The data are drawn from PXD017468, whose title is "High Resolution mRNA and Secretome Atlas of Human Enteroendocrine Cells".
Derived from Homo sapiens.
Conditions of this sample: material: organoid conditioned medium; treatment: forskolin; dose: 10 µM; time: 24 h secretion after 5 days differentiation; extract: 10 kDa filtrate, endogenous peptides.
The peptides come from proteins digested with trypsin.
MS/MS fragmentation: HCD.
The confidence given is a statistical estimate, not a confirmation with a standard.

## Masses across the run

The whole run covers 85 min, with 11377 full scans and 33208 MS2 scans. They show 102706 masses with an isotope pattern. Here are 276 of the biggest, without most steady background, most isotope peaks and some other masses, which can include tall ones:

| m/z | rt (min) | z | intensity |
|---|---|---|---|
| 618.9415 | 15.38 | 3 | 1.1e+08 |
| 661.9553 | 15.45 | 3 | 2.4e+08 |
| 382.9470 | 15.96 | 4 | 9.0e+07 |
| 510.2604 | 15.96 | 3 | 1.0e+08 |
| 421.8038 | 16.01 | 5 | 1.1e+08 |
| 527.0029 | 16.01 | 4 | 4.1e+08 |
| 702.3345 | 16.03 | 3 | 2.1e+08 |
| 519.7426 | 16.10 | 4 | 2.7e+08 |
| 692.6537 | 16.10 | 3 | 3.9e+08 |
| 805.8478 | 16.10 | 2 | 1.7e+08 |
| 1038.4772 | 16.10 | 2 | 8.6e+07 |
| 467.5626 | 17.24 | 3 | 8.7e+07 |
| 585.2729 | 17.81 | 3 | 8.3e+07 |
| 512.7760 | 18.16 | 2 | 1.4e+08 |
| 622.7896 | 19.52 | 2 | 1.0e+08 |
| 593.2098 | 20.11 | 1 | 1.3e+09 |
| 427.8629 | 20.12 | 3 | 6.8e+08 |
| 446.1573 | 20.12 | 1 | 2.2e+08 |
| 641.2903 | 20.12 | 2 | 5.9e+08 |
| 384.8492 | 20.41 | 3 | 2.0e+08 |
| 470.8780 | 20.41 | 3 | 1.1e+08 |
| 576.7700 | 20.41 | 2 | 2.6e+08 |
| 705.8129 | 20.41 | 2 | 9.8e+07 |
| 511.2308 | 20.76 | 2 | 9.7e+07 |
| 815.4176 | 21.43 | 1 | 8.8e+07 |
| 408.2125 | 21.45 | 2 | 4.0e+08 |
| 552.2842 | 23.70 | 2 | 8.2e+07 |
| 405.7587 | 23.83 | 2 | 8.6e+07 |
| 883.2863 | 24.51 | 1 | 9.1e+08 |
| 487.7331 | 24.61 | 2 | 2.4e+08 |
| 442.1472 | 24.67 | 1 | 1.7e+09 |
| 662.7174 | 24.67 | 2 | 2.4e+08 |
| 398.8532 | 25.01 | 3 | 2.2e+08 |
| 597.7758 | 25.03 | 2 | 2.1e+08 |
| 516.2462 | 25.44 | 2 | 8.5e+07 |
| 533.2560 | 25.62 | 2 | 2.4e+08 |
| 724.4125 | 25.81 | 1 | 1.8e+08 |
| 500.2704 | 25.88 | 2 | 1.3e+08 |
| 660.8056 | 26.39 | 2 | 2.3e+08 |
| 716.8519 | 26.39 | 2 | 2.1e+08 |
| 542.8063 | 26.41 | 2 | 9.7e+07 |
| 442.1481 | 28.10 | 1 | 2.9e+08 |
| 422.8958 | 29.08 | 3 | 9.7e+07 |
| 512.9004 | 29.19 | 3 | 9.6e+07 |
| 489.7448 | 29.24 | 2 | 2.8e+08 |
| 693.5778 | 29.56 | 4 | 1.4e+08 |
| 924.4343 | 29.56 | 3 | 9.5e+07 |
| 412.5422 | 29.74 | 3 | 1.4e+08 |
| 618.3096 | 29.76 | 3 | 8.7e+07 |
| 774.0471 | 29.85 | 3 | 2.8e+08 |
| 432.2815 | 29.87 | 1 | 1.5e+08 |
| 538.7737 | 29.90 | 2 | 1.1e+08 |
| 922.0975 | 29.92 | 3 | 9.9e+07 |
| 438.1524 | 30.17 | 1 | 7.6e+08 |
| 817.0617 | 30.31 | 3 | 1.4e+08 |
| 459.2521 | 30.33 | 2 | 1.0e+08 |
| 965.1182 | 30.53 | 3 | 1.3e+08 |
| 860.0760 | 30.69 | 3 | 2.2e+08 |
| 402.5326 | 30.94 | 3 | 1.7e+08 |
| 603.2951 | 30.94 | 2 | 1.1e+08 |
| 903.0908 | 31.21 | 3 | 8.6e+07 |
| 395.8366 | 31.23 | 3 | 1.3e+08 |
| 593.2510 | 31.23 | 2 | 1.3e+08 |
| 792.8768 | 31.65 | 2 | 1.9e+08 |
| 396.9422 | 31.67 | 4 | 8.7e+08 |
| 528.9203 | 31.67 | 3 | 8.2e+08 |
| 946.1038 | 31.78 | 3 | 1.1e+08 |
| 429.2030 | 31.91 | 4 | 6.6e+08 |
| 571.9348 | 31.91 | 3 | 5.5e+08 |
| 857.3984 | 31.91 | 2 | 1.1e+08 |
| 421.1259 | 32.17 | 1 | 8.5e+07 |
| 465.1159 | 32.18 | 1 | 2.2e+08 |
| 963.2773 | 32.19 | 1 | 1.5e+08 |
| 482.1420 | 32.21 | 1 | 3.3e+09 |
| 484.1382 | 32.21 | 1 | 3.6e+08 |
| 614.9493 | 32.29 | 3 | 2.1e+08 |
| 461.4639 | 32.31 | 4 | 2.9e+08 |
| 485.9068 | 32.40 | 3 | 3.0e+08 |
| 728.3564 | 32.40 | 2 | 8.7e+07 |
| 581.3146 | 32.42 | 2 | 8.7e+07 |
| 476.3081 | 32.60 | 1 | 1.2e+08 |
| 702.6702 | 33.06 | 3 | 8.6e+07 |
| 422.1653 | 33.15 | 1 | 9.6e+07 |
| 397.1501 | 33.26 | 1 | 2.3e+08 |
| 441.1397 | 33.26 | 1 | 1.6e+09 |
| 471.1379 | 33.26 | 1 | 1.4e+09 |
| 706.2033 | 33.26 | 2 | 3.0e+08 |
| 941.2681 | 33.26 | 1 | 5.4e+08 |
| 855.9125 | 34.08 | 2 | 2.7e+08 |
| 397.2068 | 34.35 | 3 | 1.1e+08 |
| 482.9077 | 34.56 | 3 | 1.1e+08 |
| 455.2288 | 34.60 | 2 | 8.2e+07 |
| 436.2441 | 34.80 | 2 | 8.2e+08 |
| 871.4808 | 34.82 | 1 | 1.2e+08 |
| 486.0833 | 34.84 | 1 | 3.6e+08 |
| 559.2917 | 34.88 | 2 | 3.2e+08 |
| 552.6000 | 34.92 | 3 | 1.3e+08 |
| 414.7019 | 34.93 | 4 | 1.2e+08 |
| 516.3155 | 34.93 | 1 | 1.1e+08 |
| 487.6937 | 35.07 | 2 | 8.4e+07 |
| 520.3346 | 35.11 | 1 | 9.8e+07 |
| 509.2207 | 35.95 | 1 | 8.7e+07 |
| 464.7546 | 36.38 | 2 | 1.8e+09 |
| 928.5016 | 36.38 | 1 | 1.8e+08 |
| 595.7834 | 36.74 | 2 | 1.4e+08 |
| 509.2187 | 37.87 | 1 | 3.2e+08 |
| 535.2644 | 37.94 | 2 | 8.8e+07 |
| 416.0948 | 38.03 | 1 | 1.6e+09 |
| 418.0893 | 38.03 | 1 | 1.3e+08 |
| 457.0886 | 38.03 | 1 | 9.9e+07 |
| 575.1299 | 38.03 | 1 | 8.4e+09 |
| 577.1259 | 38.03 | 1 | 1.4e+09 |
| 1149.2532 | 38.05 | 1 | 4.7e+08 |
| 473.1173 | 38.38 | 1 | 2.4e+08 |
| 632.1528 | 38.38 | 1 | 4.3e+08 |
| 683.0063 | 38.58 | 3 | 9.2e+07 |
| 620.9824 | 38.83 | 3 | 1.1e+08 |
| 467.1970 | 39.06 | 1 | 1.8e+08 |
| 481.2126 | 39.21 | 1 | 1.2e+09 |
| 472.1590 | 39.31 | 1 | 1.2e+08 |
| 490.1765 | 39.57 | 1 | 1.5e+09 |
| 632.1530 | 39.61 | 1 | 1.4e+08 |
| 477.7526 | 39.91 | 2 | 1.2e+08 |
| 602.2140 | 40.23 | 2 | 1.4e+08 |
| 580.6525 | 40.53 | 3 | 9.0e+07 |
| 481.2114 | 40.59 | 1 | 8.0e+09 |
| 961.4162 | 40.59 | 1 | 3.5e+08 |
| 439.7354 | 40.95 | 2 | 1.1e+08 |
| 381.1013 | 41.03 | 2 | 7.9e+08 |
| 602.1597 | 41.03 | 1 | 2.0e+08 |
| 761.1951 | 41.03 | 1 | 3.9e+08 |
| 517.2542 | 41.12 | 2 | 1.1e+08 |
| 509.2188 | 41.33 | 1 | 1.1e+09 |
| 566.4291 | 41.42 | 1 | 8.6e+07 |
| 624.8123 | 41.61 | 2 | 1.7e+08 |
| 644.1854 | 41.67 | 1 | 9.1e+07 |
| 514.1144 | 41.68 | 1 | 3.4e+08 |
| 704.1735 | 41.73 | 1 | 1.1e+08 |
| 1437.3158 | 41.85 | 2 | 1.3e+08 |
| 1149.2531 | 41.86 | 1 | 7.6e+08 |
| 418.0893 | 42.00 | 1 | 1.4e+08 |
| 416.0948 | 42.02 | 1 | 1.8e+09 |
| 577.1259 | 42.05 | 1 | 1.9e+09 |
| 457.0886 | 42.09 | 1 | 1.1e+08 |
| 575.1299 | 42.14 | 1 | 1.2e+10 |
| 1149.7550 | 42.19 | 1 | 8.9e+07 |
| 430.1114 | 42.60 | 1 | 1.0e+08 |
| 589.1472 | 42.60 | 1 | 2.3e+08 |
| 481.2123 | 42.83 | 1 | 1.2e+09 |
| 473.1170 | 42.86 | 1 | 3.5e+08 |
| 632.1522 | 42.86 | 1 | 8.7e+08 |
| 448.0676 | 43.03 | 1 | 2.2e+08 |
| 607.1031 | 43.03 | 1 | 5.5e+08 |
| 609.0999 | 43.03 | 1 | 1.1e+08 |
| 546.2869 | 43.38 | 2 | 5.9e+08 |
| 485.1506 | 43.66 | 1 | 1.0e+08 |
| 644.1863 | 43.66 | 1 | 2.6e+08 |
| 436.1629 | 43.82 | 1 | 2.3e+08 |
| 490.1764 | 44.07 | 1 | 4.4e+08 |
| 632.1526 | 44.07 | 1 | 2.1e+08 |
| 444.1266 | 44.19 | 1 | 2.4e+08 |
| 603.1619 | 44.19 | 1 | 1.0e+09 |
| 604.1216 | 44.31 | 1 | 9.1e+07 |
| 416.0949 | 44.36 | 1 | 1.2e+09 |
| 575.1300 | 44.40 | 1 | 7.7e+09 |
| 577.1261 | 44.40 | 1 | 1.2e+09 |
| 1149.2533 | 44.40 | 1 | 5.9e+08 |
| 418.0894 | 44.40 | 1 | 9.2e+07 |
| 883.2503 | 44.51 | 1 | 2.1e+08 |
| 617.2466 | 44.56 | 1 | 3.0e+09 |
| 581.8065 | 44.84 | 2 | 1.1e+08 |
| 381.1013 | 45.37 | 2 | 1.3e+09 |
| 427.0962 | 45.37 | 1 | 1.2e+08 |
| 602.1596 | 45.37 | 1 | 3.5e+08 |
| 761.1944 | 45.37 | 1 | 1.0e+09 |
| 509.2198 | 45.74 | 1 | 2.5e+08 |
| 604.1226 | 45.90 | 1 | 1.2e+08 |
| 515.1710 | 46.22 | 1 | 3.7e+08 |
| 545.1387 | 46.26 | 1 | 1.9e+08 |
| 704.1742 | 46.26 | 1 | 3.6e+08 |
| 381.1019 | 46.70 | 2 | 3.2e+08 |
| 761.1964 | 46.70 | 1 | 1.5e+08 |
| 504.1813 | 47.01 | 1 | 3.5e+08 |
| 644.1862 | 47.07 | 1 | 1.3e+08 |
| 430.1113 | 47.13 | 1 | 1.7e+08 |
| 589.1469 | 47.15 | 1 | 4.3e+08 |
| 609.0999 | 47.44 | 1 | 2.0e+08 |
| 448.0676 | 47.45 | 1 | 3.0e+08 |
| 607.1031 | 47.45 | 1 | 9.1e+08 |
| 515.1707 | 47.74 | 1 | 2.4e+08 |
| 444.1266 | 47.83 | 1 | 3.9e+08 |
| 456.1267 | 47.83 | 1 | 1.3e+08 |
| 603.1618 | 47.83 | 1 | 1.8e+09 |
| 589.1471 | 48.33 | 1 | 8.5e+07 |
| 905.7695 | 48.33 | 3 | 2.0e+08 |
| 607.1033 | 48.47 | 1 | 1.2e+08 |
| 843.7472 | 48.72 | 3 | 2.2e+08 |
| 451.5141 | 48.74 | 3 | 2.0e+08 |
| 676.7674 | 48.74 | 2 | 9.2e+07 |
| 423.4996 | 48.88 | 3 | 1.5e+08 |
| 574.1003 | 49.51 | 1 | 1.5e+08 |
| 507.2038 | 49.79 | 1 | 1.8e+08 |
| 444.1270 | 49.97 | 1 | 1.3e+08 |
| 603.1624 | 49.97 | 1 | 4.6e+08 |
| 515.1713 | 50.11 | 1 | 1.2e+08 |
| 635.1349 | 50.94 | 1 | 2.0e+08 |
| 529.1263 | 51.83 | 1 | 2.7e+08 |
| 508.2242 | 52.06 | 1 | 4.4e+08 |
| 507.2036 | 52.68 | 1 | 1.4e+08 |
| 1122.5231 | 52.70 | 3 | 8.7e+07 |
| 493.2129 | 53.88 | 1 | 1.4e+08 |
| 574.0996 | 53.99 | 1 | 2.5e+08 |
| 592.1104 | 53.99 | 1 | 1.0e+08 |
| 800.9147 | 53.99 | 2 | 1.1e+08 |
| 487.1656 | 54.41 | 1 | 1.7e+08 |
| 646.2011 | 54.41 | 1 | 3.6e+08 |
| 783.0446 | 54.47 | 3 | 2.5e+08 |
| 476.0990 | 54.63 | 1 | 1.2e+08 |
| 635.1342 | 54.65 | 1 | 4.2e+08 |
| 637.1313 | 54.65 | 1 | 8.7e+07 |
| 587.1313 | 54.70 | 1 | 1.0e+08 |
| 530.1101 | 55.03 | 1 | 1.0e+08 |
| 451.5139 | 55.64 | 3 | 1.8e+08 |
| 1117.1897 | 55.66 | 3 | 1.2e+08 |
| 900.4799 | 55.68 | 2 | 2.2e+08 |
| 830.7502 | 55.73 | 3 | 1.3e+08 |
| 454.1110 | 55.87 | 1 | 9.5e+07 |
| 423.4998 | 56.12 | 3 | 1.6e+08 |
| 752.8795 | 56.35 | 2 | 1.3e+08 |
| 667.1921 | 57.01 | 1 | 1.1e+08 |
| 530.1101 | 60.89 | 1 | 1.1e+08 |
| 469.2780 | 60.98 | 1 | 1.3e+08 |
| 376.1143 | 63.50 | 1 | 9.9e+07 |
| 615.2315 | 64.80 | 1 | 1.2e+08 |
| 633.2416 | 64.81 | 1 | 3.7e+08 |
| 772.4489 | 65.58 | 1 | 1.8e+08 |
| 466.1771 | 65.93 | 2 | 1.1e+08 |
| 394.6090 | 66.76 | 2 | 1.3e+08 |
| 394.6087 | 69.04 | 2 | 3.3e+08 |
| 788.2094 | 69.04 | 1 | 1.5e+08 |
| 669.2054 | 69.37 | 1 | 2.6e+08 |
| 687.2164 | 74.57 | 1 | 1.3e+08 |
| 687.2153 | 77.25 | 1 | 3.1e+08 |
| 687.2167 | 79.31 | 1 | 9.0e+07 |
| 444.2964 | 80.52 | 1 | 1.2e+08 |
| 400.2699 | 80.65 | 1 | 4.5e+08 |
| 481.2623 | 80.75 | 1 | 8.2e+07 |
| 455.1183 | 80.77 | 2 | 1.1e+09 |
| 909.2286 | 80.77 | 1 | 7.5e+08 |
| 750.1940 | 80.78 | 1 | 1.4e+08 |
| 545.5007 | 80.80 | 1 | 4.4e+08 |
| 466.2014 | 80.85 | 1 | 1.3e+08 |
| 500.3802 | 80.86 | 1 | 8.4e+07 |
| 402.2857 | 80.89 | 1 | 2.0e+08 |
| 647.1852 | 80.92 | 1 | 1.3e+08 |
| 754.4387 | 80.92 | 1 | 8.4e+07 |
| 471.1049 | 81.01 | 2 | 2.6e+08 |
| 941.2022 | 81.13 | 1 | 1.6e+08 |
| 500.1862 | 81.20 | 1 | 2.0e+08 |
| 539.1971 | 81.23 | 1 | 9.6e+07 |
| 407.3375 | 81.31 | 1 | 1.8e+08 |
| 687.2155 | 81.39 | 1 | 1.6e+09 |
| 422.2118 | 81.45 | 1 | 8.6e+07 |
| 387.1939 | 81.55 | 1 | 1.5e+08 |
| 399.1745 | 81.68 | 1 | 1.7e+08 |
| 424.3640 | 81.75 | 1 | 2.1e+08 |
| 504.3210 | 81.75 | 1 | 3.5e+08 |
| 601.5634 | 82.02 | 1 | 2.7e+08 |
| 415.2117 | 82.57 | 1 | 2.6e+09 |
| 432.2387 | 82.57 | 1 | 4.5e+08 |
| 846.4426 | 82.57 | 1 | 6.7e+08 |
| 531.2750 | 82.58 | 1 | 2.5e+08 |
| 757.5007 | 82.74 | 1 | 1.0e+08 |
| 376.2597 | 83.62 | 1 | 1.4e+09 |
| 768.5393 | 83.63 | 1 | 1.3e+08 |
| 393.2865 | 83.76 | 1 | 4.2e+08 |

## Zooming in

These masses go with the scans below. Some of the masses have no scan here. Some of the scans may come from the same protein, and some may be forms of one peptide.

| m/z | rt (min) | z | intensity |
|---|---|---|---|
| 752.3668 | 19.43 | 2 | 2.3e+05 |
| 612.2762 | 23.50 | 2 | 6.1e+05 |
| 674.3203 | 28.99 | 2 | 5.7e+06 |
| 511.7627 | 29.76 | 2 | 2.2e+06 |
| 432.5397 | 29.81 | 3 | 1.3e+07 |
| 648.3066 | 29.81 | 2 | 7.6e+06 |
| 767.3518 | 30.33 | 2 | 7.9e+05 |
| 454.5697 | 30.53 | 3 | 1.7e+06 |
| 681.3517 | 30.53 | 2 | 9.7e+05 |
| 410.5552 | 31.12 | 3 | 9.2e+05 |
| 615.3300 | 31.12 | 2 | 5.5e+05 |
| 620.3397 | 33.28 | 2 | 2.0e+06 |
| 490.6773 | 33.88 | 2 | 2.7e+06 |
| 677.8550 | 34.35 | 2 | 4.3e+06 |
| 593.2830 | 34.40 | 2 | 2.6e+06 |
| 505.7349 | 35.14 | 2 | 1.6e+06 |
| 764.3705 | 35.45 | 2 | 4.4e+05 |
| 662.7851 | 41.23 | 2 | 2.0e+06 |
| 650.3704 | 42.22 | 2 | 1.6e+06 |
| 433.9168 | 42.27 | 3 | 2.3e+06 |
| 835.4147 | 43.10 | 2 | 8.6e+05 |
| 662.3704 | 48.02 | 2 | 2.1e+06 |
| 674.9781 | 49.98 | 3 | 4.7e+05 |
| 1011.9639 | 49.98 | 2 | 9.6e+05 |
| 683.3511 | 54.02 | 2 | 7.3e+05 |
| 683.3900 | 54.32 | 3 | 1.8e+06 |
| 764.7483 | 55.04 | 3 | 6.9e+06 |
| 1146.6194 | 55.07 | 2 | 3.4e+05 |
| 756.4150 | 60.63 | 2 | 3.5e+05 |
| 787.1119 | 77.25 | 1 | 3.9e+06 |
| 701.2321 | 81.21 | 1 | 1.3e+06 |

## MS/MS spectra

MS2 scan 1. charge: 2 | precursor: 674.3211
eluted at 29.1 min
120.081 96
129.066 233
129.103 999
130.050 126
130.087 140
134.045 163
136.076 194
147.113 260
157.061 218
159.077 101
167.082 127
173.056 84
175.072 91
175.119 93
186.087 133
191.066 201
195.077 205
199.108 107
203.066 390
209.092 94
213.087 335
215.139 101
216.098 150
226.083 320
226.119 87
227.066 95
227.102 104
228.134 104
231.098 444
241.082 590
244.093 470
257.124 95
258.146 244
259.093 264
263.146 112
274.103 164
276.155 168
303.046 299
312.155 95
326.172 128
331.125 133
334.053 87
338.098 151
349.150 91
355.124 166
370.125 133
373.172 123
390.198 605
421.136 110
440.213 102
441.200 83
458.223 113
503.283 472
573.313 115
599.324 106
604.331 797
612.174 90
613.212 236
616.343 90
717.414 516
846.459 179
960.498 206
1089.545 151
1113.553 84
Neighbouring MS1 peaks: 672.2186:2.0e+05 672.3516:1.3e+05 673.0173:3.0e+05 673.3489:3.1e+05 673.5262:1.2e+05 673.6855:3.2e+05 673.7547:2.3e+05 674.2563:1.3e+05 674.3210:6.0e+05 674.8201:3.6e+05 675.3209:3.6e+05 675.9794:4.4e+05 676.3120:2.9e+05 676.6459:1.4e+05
Fragment assignments: y1 = 147.11, y2 = 276.16, y3 = 390.20, y4 = 503.28, y5 = 604.33, y6 = 717.41, y7 = 846.46, y8 = 960.50, y9 = 1089.55, b2 = 259.09, y1-H2O = 129.10, y1-NH3 = 130.09, y2-H2O = 258.15, y3-NH3 = 373.17, b2-H2O = 241.08, b3-H2O = 370.13, b5-H2O = 613.21, a2 = 231.10, internal LT = 215.14, internal EN-CO = 216.10, internal EN-H2O = 226.08, internal LN = 228.13, internal EN = 244.09, internal NELT = 458.22
Rank 1: EEENELTLNEK
Confidence: 99%
From: Secretogranin-1 (CHGB, P05060)

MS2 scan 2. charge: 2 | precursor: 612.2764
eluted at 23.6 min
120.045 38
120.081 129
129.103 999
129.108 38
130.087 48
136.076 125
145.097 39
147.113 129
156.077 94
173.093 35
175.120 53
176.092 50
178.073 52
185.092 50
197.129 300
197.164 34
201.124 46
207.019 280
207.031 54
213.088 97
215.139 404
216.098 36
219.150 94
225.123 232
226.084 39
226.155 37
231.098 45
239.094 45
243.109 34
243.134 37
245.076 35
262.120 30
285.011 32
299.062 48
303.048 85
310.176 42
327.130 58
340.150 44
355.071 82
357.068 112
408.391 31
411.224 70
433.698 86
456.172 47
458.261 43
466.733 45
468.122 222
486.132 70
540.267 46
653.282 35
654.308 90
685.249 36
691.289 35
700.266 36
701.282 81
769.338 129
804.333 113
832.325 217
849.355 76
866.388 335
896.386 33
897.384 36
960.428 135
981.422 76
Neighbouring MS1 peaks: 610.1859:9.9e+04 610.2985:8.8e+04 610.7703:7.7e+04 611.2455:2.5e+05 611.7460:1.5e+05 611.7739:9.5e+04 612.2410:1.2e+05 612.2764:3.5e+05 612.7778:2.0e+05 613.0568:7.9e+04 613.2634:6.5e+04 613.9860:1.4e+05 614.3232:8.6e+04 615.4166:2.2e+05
Fragment assignments: y1 = 147.11, y2 = 310.18, y3 = 411.22, y4 = 540.27, y5 = 654.31, y6 = 769.34, y7 = 866.39, y7^2 = 433.70, y8 = 981.42, b2 = 243.13, y1-H2O = 129.10, y1-NH3 = 130.09, y7-NH3 = 849.36, b2-H2O = 225.12, b3-H2O = 340.15, a2 = 215.14, internal PDN = 327.13, internal PDNE = 456.17, immonium Y = 136.08
Rank 1: ELDPDNETYK
Confidence: 99%
From: Small glutamine-rich tetratricopeptide repeat-containing protein alpha (SGTA, O43765)

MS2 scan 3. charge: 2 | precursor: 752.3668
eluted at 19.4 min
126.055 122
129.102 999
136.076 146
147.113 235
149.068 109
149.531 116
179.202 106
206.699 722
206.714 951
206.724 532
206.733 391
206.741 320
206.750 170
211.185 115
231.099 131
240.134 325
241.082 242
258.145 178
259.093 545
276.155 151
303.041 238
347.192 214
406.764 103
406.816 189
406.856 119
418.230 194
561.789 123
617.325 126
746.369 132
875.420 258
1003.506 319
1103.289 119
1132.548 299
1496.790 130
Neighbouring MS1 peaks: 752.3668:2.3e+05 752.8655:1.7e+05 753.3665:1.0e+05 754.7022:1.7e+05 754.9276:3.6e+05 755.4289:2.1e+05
Fragment assignments: y1 = 147.11, y2 = 276.16, y3 = 347.19, y4 = 418.23, y6 = 617.33, y7 = 746.37, y9 = 1003.51, y10 = 1132.55, b2 = 259.09, y1-H2O = 129.10, y2-H2O = 258.15, b2-H2O = 241.08, a2 = 231.10
Rank 1: EEIEKEEQAAAEK
Confidence: 99%
From: Small ribosomal subunit protein uS2B (RPSA2, A0A8I5KQE6) (or a close relative)

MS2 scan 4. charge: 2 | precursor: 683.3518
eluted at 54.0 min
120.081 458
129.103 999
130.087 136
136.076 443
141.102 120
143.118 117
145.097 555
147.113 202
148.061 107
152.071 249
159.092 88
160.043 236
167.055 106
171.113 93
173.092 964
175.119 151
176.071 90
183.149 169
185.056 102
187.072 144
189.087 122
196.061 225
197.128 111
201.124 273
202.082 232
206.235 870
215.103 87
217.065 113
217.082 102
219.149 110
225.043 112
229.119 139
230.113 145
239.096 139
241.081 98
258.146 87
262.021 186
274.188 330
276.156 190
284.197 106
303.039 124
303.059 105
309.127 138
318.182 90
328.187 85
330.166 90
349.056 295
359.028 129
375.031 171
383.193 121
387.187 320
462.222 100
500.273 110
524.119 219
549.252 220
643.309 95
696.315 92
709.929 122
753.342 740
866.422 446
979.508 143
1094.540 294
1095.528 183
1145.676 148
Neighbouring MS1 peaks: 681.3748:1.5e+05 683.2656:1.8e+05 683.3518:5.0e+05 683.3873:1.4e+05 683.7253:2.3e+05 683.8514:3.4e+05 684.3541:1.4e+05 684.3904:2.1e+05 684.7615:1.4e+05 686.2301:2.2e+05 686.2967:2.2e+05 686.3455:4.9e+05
Fragment assignments: y1 = 147.11, y6 = 753.34, y7 = 866.42, y8 = 979.51, b2 = 229.12, b3 = 330.17, b4 = 387.19, b5 = 500.27, y1-H2O = 129.10, y1-NH3 = 130.09, a2 = 201.12, internal GLL = 284.20, immonium Y = 136.08
Rank 1: DITGLLEGQEYK
Confidence: 90%
Also possible: DITGLLEGQYEK [5%]
Two adjacent residues could be the other way round.
From: Titin (TTN, Q8WZ42)

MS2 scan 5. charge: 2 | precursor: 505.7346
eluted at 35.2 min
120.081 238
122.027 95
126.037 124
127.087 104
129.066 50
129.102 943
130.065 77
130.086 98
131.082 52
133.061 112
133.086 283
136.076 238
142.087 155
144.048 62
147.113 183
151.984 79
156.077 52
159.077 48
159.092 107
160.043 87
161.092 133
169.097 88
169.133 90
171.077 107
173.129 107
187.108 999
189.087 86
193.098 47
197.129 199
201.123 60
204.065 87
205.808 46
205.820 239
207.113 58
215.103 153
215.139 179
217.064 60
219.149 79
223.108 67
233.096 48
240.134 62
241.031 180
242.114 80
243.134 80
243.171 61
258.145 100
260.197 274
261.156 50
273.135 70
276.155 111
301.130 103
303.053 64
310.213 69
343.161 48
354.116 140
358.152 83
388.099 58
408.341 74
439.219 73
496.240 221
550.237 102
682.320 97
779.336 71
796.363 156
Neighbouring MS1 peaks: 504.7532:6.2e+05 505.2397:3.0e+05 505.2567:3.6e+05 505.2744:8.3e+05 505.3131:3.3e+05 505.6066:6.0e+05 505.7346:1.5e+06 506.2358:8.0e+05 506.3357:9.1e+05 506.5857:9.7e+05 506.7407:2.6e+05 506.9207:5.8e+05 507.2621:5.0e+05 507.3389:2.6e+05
Fragment assignments: y1 = 147.11, y2 = 276.16, y3 = 439.22, y4 = 496.24, y5 = 682.32, y6 = 796.36, b2 = 215.10, y1-H2O = 129.10, y1-NH3 = 130.09, y2-H2O = 258.15, y6-NH3 = 779.34, a2 = 187.11, internal NWG = 358.15, immonium Y = 136.08, immonium W = 159.09
Rank 1: DVNWGYEK
Confidence: 99%
From: Secretogranin-1 (CHGB, P05060)

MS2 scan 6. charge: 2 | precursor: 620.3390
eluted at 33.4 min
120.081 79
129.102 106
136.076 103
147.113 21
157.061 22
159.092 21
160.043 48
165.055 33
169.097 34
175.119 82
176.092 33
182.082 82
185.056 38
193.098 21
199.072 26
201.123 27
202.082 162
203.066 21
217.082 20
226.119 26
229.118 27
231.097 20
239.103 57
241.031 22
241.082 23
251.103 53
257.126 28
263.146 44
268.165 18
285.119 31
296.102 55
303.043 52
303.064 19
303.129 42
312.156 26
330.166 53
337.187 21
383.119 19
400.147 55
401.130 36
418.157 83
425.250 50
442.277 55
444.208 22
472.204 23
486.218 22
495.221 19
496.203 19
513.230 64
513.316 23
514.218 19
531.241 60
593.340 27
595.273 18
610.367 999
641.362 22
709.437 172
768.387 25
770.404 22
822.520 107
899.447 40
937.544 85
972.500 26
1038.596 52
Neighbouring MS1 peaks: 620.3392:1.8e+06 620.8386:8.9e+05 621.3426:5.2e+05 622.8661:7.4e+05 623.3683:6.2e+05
Fragment assignments: y1 = 175.12, y4 = 442.28, y5 = 513.32, y6 = 610.37, y7 = 709.44, y8 = 822.52, y9 = 937.54, y10 = 1038.60, b2 = 202.08, b3 = 303.13, b4 = 418.16, b5 = 531.24, y4-NH3 = 425.25, y6-NH3 = 593.34, b2-NH3 = 185.06, b3-H2O = 285.12, b4-H2O = 400.15, b4-NH3 = 401.13, b5-H2O = 513.23, b5-NH3 = 514.22, internal PA = 169.10, internal TD-H2O = 199.07, internal DL-CO = 201.12, internal TD = 217.08, internal DL = 229.12, internal VPA = 268.17, internal TDL-H2O = 312.16, internal TDL = 330.17, internal PAPA = 337.19, internal NTDL = 444.21
Rank 1: SNTDLVPAPAVR
Confidence: 99%
From: Growth/differentiation factor 15 (GDF15, Q99988)

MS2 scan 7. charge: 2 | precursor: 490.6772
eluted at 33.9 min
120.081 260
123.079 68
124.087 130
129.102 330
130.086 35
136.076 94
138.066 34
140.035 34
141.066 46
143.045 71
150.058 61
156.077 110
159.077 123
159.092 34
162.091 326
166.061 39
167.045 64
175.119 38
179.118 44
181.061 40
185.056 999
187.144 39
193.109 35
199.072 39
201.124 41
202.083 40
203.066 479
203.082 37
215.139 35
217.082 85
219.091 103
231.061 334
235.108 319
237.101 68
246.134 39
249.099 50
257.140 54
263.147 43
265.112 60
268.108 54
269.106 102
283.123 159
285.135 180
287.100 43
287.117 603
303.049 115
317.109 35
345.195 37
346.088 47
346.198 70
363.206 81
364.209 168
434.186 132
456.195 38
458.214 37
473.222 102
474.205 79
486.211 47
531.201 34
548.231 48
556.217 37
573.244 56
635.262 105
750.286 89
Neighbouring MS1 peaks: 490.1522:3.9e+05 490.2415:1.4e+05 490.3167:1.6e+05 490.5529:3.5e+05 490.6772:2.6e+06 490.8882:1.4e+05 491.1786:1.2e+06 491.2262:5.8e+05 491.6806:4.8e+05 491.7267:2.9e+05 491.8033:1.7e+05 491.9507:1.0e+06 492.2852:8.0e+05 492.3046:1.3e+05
Fragment assignments: y1 = 150.06, y2 = 287.12, y3 = 434.19, y4 = 548.23, y5 = 635.26, y6 = 750.29, b2 = 231.06, b3 = 346.09, y2-H2O = 269.11, y4-NH3 = 531.20, a2 = 203.07, internal DSN = 317.11, internal SNFH = 486.21, immonium F = 120.08
Rank 1: DDDSNFHM
Confidence: 99%
From: Ubiquitin-like modifier-activating enzyme 1 (UBA1, P22314)

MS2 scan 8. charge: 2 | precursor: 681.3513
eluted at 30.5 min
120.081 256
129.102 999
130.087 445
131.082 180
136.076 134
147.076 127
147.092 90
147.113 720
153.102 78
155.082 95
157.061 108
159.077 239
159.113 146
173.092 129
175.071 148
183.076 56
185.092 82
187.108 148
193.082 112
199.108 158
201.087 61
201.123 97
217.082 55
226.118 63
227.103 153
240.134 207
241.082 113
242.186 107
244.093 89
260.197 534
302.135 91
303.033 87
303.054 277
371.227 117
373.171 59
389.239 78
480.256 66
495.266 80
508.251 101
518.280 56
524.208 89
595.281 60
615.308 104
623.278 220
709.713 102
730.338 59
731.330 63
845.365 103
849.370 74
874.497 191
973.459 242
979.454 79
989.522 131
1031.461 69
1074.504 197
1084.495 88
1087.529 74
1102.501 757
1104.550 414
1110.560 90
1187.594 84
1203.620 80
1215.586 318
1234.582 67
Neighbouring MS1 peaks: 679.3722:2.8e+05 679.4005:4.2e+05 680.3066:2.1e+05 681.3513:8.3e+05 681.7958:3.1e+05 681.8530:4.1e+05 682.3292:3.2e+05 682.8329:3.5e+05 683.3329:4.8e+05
Fragment assignments: y1 = 147.11, y2 = 260.20, y3 = 389.24, y4 = 518.28, y7 = 874.50, y8 = 989.52, y8^2 = 495.27, y9 = 1104.55, y10 = 1203.62, b2 = 159.08, b4 = 373.17, b7 = 731.33, b9 = 973.46, b10 = 1102.50, b11 = 1215.59, y1-H2O = 129.10, y1-NH3 = 130.09, y2-H2O = 242.19, y3-H2O = 371.23, y9-NH3 = 1087.53, b3-H2O = 240.13, b10-H2O = 1084.50, a2 = 131.08, a10 = 1074.50, a11 = 1187.59, internal SV-CO = 159.11, internal SV = 187.11, internal SVD = 302.14
Rank 1: ASVDDSRLEELK
Confidence: 99%
From: Ubiquitin-like modifier-activating enzyme 1 (UBA1, P22314)

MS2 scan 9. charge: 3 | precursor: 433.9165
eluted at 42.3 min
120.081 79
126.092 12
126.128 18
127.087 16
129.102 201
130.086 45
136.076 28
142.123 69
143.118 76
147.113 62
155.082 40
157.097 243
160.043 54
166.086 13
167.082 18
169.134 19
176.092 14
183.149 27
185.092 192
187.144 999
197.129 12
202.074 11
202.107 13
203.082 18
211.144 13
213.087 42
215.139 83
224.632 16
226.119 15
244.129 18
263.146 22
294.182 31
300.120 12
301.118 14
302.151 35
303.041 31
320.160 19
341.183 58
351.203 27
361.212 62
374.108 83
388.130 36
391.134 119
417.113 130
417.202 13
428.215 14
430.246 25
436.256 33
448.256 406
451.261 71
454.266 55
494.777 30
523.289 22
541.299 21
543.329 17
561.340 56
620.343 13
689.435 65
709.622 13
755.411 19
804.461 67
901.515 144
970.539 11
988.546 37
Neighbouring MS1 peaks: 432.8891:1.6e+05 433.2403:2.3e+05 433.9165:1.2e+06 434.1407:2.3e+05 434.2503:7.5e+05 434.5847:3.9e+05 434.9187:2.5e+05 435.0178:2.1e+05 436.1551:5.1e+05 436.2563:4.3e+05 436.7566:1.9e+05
Fragment assignments: y1 = 147.11, y2 = 294.18, y3 = 351.20, y4 = 448.26, y4^2 = 224.63, y5 = 561.34, y6 = 689.44, y7 = 804.46, y8 = 901.52, y8^2 = 451.26, y9 = 988.55, y9^2 = 494.78, b2 = 215.14, y1-H2O = 129.10, y1-NH3 = 130.09, y4-H2O = 430.25, y9-H2O = 970.54, b2-H2O = 197.13, a2 = 187.14, internal PG-CO = 127.09, internal PG = 155.08, internal PS-CO = 157.10, internal PS-H2O = 167.08, internal LP-CO = 183.15, internal PS = 185.09, internal LP = 211.14, internal PD = 213.09, internal DK = 244.13, internal SPD = 300.12, internal PGF = 302.15, internal PDK = 341.18, internal SPDK = 428.22, internal PDKL = 454.27, immonium F = 120.08
Rank 1: TLPSPDKLPGFK
Confidence: 99%
From: Ubiquitin-like modifier-activating enzyme 1 (UBA1, P22314)

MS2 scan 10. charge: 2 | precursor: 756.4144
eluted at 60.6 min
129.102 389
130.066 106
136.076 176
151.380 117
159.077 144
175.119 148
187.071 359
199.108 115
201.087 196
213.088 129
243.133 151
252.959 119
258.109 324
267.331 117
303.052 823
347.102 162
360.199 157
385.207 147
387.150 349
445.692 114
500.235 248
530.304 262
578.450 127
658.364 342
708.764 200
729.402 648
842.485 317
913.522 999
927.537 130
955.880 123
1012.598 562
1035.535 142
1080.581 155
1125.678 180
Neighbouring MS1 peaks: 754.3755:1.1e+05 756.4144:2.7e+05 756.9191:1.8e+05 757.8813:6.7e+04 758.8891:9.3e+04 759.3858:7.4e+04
Fragment assignments: y1 = 175.12, y3 = 360.20, y5 = 530.30, y6 = 658.36, y7 = 729.40, y8 = 842.49, y9 = 913.52, y10 = 1012.60, y11 = 1125.68, b2 = 187.07, b3 = 258.11, b4 = 387.15, b5 = 500.24, a2 = 159.08, internal AE = 201.09, internal EL = 243.13, internal AAEL = 385.21
Rank 1: DAAELVALAQAVNAR
Confidence: 99%
From: Ubiquitin-like modifier-activating enzyme 1 (UBA1, P22314)

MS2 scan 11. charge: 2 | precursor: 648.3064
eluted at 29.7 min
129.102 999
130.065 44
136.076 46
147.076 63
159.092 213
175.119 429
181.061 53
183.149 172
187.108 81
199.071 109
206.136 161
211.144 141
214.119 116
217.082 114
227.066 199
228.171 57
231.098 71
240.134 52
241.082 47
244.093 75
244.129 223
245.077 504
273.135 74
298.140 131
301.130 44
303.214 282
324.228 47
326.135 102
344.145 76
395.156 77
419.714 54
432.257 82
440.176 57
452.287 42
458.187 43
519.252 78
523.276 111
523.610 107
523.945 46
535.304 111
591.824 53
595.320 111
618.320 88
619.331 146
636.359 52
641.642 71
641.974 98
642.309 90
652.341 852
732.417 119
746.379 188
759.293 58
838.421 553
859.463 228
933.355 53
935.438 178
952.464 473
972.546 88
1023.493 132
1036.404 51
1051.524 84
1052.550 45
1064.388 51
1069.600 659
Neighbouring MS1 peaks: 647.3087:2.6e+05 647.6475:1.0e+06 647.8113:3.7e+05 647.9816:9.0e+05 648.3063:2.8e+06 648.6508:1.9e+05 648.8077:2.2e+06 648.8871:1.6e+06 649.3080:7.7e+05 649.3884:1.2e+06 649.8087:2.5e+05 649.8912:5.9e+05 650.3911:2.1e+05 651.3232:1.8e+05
Fragment assignments: y1 = 175.12, y2 = 303.21, y3 = 432.26, y4 = 595.32, y5 = 652.34, y6 = 838.42, y6^2 = 419.71, y7 = 952.46, y8 = 1051.52, b2 = 245.08, b3 = 344.15, b4 = 458.19, y7-NH3 = 935.44, b2-H2O = 227.07, b3-H2O = 326.14, b4-H2O = 440.18, a2 = 217.08, internal VN = 214.12, internal NW-CO = 273.14, internal NW = 301.13, immonium Y = 136.08, immonium W = 159.09
Rank 1: EDVNWGYEKR
Confidence: 99%
From: Secretogranin-1 (CHGB, P05060)

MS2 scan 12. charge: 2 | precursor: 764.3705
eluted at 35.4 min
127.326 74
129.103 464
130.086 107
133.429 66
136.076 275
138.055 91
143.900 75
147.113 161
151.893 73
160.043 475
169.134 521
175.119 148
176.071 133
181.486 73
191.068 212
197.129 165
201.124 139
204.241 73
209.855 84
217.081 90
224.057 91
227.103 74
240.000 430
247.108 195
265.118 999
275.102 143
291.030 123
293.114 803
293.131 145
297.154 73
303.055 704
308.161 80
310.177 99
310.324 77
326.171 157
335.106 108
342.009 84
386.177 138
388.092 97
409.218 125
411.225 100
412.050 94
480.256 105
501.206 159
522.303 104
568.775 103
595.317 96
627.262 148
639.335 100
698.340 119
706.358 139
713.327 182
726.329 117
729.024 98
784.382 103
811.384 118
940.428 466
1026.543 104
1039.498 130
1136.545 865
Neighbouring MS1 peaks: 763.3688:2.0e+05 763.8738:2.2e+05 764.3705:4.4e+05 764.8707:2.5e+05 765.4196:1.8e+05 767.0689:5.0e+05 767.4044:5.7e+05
Fragment assignments: y1 = 147.11, y2 = 310.18, y3 = 411.23, y5 = 639.34, y7 = 811.38, y8 = 940.43, y9 = 1039.50, y10 = 1136.55, y10^2 = 568.78, b2 = 293.11, y1-H2O = 129.10, y1-NH3 = 130.09, b2-H2O = 275.10, a2 = 265.12, internal PVE-H2O = 308.16, internal PVE = 326.17, internal PVEGDE = 627.26, immonium Y = 136.08
Rank 1: EYVPVEGDEVTYK
Confidence: 99%
From: Calcium-regulated heat-stable protein 1 (CARHSP1, Q9Y2V2) (or a close relative)

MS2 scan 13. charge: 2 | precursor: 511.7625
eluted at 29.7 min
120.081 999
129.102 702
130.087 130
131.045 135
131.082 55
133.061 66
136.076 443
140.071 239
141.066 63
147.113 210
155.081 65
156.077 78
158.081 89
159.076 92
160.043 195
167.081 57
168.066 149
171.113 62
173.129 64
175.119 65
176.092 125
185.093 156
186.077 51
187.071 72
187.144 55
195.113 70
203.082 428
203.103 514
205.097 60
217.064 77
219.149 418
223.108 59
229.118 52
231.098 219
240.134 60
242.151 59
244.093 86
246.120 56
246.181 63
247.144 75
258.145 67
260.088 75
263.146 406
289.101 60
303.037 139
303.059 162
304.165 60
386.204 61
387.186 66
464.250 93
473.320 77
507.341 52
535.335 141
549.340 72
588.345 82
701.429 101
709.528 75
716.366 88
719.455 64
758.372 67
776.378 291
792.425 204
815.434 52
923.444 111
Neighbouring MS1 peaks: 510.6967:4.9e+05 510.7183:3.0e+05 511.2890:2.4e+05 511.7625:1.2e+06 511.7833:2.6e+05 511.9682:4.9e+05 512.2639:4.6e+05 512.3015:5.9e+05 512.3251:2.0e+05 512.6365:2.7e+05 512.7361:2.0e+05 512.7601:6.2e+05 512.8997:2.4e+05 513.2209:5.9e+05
Fragment assignments: y1 = 147.11, y7 = 776.38, y8 = 923.44, b2 = 247.14, b3 = 304.17, y1-H2O = 129.10, y1-NH3 = 130.09, y2-H2O = 258.15, y3-H2O = 386.20, y3-NH3 = 387.19, y7-H2O = 758.37, a2 = 219.15, internal GSD = 260.09, immonium F = 120.08
Rank 1: VFGSDLQEK
Confidence: 98%
From: Ubiquitin-like modifier-activating enzyme 1 (UBA1, P22314)

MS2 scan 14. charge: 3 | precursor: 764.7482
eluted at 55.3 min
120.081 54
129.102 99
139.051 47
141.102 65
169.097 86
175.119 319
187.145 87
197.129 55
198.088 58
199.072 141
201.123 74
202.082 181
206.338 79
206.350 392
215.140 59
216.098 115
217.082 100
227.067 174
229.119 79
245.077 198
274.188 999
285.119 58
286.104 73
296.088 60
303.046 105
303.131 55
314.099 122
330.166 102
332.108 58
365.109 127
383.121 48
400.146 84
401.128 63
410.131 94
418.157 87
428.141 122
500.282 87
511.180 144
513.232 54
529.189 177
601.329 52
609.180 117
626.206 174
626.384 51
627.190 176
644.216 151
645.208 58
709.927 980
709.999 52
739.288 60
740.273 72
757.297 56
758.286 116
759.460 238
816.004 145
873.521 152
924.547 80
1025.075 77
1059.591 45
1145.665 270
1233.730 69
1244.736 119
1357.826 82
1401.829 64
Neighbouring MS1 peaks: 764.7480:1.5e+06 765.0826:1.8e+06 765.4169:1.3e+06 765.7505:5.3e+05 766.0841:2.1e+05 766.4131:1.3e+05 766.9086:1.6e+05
Fragment assignments: y1 = 175.12, y2 = 274.19, y4 = 500.28, y5 = 601.33, y13^2 = 709.93, y14^2 = 759.46, y15^2 = 816.00, y16^2 = 873.52, b2 = 245.08, b3 = 332.11, y11-NH3 = 1233.73, y13-NH3 = 1401.83, b2-H2O = 227.07, b3-H2O = 314.10, b4-H2O = 428.14, b5-H2O = 529.19, b6-H2O = 644.22, b7-H2O = 757.30, b7-NH3 = 758.29, a2 = 217.08, internal PA-CO = 141.10, internal PA = 169.10, internal LT-CO = 187.15, internal VP = 197.13, internal NT-H2O = 198.09, internal DL-CO = 201.12, internal SN = 202.08, internal LT = 215.14, internal NT = 216.10, internal DL = 229.12, internal SNT-H2O = 285.12, internal SNT = 303.13, internal TDL = 330.17, internal DSNT = 418.16
Rank 1: EDSNTDLVPAPAVRILTPEVR
Confidence: 99%
From: Growth/differentiation factor 15 (GDF15, Q99988)

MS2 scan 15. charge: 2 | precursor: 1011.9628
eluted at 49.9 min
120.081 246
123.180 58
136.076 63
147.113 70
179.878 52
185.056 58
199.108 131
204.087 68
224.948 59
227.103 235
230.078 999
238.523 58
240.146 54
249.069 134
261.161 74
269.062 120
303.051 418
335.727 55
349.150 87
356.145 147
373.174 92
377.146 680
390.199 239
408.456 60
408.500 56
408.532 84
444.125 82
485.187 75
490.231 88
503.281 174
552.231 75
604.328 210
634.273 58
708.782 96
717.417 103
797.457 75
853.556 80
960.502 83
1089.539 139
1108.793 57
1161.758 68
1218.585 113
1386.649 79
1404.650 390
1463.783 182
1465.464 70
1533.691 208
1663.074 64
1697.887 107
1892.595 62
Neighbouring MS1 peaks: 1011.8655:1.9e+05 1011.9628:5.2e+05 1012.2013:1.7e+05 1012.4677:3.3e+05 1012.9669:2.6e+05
Compared with scan 1, the neutral mass is about 675.28 Da heavier. Recurring here: scan 1's y1, y3, y4, y5, y6, y8 and y9.
Fragment assignments: y1 = 147.11, y3 = 390.20, y4 = 503.28, y5 = 604.33, y6 = 717.42, y8 = 960.50, y9 = 1089.54, y10 = 1218.59, y12 = 1404.65, y13 = 1533.69, b2 = 230.08, b3 = 377.15, b4 = 490.23, y3-NH3 = 373.17, y12-H2O = 1386.65, a3 = 349.15, internal FL = 261.16, immonium F = 120.08
Rank 1: DNFLEGEEENELTLNEK
Confidence: 99%
From: Secretogranin-1 (CHGB, P05060)

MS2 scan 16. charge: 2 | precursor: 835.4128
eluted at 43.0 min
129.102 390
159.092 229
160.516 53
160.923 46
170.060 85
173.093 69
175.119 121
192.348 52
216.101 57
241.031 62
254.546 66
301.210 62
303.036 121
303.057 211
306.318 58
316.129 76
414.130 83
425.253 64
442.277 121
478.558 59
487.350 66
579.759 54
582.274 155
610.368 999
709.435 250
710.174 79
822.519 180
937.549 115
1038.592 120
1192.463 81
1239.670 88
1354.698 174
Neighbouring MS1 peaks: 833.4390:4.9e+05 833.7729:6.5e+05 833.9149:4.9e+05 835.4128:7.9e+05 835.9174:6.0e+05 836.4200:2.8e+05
Against scan 6, this peptide measures about 430.15 Da heavier. The peaks in common include that scan's y1, y4, y6, y7, y8, y9 and y10.
Fragment assignments: y1 = 175.12, y4 = 442.28, y6 = 610.37, y7 = 709.44, y8 = 822.52, y9 = 937.55, y10 = 1038.59, y12 = 1239.67, y13 = 1354.70, b2 = 316.13, y4-NH3 = 425.25, immonium W = 159.09
Rank 1: WEDSNTDLVPAPAVR
Confidence: 99%
From: Growth/differentiation factor 15 (GDF15, Q99988)

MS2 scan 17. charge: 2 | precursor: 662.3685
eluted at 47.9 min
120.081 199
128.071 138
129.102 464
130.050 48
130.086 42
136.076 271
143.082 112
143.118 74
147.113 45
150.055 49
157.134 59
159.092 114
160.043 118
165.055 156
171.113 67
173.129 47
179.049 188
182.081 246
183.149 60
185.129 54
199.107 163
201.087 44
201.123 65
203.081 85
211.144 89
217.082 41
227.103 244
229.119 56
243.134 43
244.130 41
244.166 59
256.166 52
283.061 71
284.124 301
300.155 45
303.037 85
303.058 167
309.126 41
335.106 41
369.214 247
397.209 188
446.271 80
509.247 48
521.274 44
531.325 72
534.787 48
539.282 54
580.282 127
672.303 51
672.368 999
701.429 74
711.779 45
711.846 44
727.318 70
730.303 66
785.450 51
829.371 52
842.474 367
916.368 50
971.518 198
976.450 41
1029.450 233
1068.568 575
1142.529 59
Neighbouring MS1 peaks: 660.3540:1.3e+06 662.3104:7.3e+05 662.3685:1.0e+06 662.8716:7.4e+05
Fragment assignments: y4 = 446.27, y6 = 672.37, y7 = 785.45, y8 = 842.47, y9 = 971.52, y10 = 1068.57, y10^2 = 534.79, b2 = 143.08, b3 = 256.17, b6 = 539.28, b6-H2O = 521.27, internal PEG = 284.12, internal EGL = 300.16, internal LPEG = 397.21
Rank 1: AALPEGLPEASRL
Confidence: 99%
From: Growth/differentiation factor 15 (GDF15, Q99988)

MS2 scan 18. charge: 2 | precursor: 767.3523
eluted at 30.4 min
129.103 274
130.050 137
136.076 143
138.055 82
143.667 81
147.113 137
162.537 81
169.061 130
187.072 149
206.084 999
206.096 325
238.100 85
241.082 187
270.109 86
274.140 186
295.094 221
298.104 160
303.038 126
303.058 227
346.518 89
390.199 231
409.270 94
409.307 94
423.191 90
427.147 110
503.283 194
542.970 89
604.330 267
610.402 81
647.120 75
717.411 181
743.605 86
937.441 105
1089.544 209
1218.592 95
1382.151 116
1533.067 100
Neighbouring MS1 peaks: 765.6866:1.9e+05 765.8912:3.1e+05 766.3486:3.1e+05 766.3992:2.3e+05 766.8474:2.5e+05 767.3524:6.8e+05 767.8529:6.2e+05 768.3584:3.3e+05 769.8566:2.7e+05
Against scan 1, this peptide measures about 186.06 Da heavier. The peaks in common include that scan's y1, y3, y4, y5, y6 and y9.
Fragment assignments: y1 = 147.11, y3 = 390.20, y4 = 503.28, y5 = 604.33, y6 = 717.41, y9 = 1089.54, y10 = 1218.59, b2 = 187.07, y1-H2O = 129.10, b2-H2O = 169.06, b3-H2O = 298.10, b4-H2O = 427.15
Rank 1: EGEEENELTLNEK
Confidence: 99%
From: Secretogranin-1 (CHGB, P05060)

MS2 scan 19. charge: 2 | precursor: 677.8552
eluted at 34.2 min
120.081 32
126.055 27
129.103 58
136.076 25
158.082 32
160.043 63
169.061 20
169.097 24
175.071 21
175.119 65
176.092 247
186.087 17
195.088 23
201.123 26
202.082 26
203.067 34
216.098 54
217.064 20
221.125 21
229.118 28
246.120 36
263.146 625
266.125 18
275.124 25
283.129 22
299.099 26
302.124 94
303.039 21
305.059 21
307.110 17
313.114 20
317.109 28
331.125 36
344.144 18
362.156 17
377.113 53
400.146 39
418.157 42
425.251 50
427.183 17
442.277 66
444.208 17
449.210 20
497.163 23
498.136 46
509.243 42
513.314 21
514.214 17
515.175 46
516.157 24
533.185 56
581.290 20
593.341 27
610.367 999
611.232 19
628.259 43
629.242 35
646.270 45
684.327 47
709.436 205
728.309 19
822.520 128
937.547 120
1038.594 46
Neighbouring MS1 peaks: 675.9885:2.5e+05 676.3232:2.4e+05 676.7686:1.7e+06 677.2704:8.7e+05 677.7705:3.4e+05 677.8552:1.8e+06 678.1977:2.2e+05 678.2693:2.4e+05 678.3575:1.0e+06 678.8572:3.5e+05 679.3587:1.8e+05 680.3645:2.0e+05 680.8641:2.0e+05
Against scan 6, the neutral mass is about 115.03 Da heavier. Recurring here: that scan's y1, y4, y5, y6, y7, y8, y9 and y10. Shifted by that mass: that scan's b2 to 317.11 (b3 here), b3 to 418.16 (b4 here), b4 to 533.19 (b5 here), b5 to 646.27 (b6 here).
Fragment assignments: y1 = 175.12, y4 = 442.28, y5 = 513.31, y6 = 610.37, y7 = 709.44, y8 = 822.52, y9 = 937.55, y10 = 1038.59, b2 = 203.07, b3 = 317.11, b4 = 418.16, b5 = 533.19, b6 = 646.27, y4-NH3 = 425.25, y6-NH3 = 593.34, b3-H2O = 299.10, b4-H2O = 400.15, b5-H2O = 515.18, b5-NH3 = 516.16, b6-H2O = 628.26, b6-NH3 = 629.24, b7-NH3 = 728.31, a2 = 175.07, internal PA = 169.10, internal DL-CO = 201.12, internal SN = 202.08, internal NT = 216.10, internal DL = 229.12, internal NTD-H2O = 313.11, internal NTD = 331.13, internal NTDL = 444.21
Rank 1: DSNTDLVPAPAVR
Confidence: 99%
From: Growth/differentiation factor 15 (GDF15, Q99988)

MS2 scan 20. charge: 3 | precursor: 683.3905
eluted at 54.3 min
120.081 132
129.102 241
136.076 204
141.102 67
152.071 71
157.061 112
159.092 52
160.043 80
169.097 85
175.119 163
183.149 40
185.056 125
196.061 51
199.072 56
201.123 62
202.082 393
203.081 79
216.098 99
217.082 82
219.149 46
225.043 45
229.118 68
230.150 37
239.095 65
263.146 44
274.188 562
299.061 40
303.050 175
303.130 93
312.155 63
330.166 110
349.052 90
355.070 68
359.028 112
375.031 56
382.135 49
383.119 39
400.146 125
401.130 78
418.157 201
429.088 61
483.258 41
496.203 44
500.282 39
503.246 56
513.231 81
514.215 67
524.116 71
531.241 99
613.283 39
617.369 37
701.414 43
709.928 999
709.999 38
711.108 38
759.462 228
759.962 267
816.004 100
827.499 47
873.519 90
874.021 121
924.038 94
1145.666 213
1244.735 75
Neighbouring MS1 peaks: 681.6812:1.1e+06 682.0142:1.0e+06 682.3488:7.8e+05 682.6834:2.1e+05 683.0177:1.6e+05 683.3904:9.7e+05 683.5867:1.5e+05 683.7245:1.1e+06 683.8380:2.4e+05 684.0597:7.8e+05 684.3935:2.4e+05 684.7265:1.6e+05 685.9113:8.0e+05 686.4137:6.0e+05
Against scan 14, the neutral mass is about 244.07 Da lighter. The peaks in common include that scan's y1, y2, y4, y13^2, y14^2, y15^2 and y16^2.
Fragment assignments: y1 = 175.12, y2 = 274.19, y4 = 500.28, y7 = 827.50, y13^2 = 709.93, y14^2 = 759.46, y15^2 = 816.00, y16^2 = 873.52, y17^2 = 924.04, b2 = 202.08, b3 = 303.13, b4 = 418.16, b5 = 531.24, y4-NH3 = 483.26, y11-NH3^2 = 617.37, y13-NH3^2 = 701.41, b2-NH3 = 185.06, b4-H2O = 400.15, b4-NH3 = 401.13, b5-H2O = 513.23, b5-NH3 = 514.22, b6-NH3 = 613.28, a5 = 503.25, internal PA-CO = 141.10, internal PA = 169.10, internal TD-H2O = 199.07, internal DL-CO = 201.12, internal NT = 216.10, internal TD = 217.08, internal DL = 229.12, internal TDL-H2O = 312.16, internal TDL = 330.17, y14^2 13C = 759.96, y16^2 13C = 874.02
Rank 1: SNTDLVPAPAVRILTPEVR
Confidence: 99%
From: Growth/differentiation factor 15 (GDF15, Q99988)

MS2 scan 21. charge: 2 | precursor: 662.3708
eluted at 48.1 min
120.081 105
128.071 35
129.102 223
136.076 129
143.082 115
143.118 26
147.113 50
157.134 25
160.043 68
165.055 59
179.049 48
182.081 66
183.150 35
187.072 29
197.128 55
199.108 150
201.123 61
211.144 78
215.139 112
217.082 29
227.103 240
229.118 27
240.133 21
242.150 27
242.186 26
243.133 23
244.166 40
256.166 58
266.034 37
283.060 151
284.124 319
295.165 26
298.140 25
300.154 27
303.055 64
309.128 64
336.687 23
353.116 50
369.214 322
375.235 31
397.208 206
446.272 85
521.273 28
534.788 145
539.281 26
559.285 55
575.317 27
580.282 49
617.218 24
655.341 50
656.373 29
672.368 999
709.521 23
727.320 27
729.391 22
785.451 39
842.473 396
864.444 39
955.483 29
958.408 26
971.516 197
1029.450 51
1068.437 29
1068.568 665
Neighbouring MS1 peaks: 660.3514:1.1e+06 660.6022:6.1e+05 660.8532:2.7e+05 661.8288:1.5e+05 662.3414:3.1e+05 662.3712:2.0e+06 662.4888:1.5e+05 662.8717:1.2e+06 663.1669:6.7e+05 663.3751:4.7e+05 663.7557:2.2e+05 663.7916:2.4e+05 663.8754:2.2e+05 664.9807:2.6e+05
The same precursor as scan 17 and at about the same time. The peaks in common include scan 17's b6, y4, y6, y7, y8, y9, y10 and y10^2.
Fragment assignments: y3 = 375.24, y4 = 446.27, y5 = 575.32, y6 = 672.37, y6^2 = 336.69, y7 = 785.45, y8 = 842.47, y9 = 971.52, y10 = 1068.57, y10^2 = 534.79, b2 = 143.08, b3 = 256.17, b6 = 539.28, y6-NH3 = 655.34, b6-H2O = 521.27, internal LP-CO = 183.15, internal EG = 187.07, internal PE-CO = 199.11, internal LP = 211.14, internal PE = 227.10, internal PEG = 284.12, internal PEA = 298.14, internal EGL = 300.15, internal LPEG = 397.21
Rank 1: AALPEGLPEASRL
Confidence: 99%
From: Growth/differentiation factor 15 (GDF15, Q99988)

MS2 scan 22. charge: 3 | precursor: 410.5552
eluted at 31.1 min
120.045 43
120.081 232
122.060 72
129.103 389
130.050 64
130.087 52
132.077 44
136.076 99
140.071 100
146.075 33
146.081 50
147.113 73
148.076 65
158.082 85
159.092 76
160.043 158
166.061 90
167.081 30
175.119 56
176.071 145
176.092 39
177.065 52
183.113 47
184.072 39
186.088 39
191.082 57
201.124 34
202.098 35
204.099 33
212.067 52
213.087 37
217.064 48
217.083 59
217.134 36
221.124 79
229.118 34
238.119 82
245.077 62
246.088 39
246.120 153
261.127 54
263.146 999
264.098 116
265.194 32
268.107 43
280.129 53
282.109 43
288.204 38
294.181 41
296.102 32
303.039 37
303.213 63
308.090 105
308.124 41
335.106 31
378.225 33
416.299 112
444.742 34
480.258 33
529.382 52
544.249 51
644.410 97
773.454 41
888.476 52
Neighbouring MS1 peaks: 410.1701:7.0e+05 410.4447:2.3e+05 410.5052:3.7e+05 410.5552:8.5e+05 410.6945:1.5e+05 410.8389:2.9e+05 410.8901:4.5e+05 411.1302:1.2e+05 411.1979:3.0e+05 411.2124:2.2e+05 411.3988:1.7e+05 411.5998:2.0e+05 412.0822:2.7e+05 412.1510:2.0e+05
Fragment assignments: y1 = 147.11, y2 = 303.21, y3 = 416.30, y4 = 529.38, y4^2 = 265.19, y5 = 644.41, y6 = 773.45, y7 = 888.48, y7^2 = 444.74, y1-H2O = 129.10, y1-NH3 = 130.09, y6-H2O^2 = 378.23, b2-NH3 = 212.07
Rank 1: NNLDEDLIRK
Confidence: 90%
From: Ubiquitin-like modifier-activating enzyme 1 (UBA1, P22314)

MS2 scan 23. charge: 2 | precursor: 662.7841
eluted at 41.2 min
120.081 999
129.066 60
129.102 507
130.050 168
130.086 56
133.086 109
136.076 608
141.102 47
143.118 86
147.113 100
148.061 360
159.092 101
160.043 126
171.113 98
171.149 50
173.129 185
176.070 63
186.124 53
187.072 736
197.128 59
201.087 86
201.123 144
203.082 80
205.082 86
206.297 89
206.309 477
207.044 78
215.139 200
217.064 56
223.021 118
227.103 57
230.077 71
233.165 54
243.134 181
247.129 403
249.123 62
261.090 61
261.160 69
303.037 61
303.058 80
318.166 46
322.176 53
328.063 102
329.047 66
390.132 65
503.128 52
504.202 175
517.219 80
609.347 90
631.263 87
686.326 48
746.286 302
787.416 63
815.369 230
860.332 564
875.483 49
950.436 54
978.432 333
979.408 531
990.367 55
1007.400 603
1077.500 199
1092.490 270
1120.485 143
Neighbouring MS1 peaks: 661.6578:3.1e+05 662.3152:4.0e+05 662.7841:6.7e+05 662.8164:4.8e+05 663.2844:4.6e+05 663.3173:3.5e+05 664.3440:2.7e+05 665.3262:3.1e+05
Fragment assignments: y2 = 205.08, y3 = 318.17, b4 = 517.22, b5 = 631.26, b6 = 746.29, b7 = 860.33, b8 = 1007.40, b8^2 = 504.20, b9 = 1120.49, y2-H2O = 187.07, b8-NH3 = 990.37, a8 = 979.41, a9 = 1092.49, immonium F = 120.08
Rank 1: RDNMNDNFLEG
Confidence: 99%
From: Secretogranin-1 (CHGB, P05060)

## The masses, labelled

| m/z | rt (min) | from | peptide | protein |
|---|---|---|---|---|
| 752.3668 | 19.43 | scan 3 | EEIEKEEQAAAEK | RPSA2 (or a close relative) |
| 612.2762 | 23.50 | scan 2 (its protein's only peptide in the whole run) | ELDPDNETYK | SGTA (rests on one peptide) |
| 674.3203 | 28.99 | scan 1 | EEENELTLNEK | CHGB |
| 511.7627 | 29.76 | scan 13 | VFGSDLQEK | UBA1 |
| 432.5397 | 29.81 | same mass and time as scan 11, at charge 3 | EDVNWGYEKR | CHGB |
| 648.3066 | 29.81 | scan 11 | EDVNWGYEKR | CHGB |
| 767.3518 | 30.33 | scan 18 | EGEEENELTLNEK | CHGB |
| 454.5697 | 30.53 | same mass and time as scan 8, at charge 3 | ASVDDSRLEELK | UBA1 |
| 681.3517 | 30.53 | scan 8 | ASVDDSRLEELK | UBA1 |
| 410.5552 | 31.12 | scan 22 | NNLDEDLIRK | UBA1 |
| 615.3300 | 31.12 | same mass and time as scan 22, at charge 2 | NNLDEDLIRK | UBA1 |
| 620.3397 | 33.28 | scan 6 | SNTDLVPAPAVR | GDF15 |
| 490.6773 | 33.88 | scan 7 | DDDSNFHM | UBA1 |
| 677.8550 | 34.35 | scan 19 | DSNTDLVPAPAVR | GDF15 |
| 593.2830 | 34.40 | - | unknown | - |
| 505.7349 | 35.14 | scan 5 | DVNWGYEK | CHGB |
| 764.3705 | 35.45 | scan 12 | EYVPVEGDEVTYK | CARHSP1 (or a close relative) |
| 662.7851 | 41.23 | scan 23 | RDNMNDNFLEG | CHGB |
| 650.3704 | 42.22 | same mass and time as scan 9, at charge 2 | TLPSPDKLPGFK | UBA1 |
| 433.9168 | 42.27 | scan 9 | TLPSPDKLPGFK | UBA1 |
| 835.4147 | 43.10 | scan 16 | WEDSNTDLVPAPAVR | GDF15 |
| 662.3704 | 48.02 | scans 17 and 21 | AALPEGLPEASRL | GDF15 |
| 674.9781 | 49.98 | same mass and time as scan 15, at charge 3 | DNFLEGEEENELTLNEK | CHGB |
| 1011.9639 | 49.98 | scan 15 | DNFLEGEEENELTLNEK | CHGB |
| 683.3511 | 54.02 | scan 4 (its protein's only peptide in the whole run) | DITGLLEGQEYK | TTN (rests on one peptide) |
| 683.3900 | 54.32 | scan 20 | SNTDLVPAPAVRILTPEVR | GDF15 |
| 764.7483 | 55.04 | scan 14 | EDSNTDLVPAPAVRILTPEVR | GDF15 |
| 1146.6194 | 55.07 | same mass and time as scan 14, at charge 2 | EDSNTDLVPAPAVRILTPEVR | GDF15 |
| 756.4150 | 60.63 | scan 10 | DAAELVALAQAVNAR | UBA1 |
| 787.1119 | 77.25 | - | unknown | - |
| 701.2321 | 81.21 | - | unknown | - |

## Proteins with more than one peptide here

- Scans 1, 5, 11, 15, 18 and 23: 6 peptides of Secretogranin-1 (CHGB, P05060). These scans cover residues 539-560 and 578-587 of its 677 residues.
- Scans 6, 14, 16, 17, 19, 20 and 21: 6 peptides of Growth/differentiation factor 15 (GDF15, Q99988). These scans cover residues 73-94 and 108-120 of its 308 residues.
- Scans 7, 8, 9, 10, 13 and 22: 6 peptides of Ubiquitin-like modifier-activating enzyme 1 (UBA1, P22314). These scans cover residues 354-368, 376-385, 457-465, 819-830, 832-843 and 852-859 of its 1058 residues.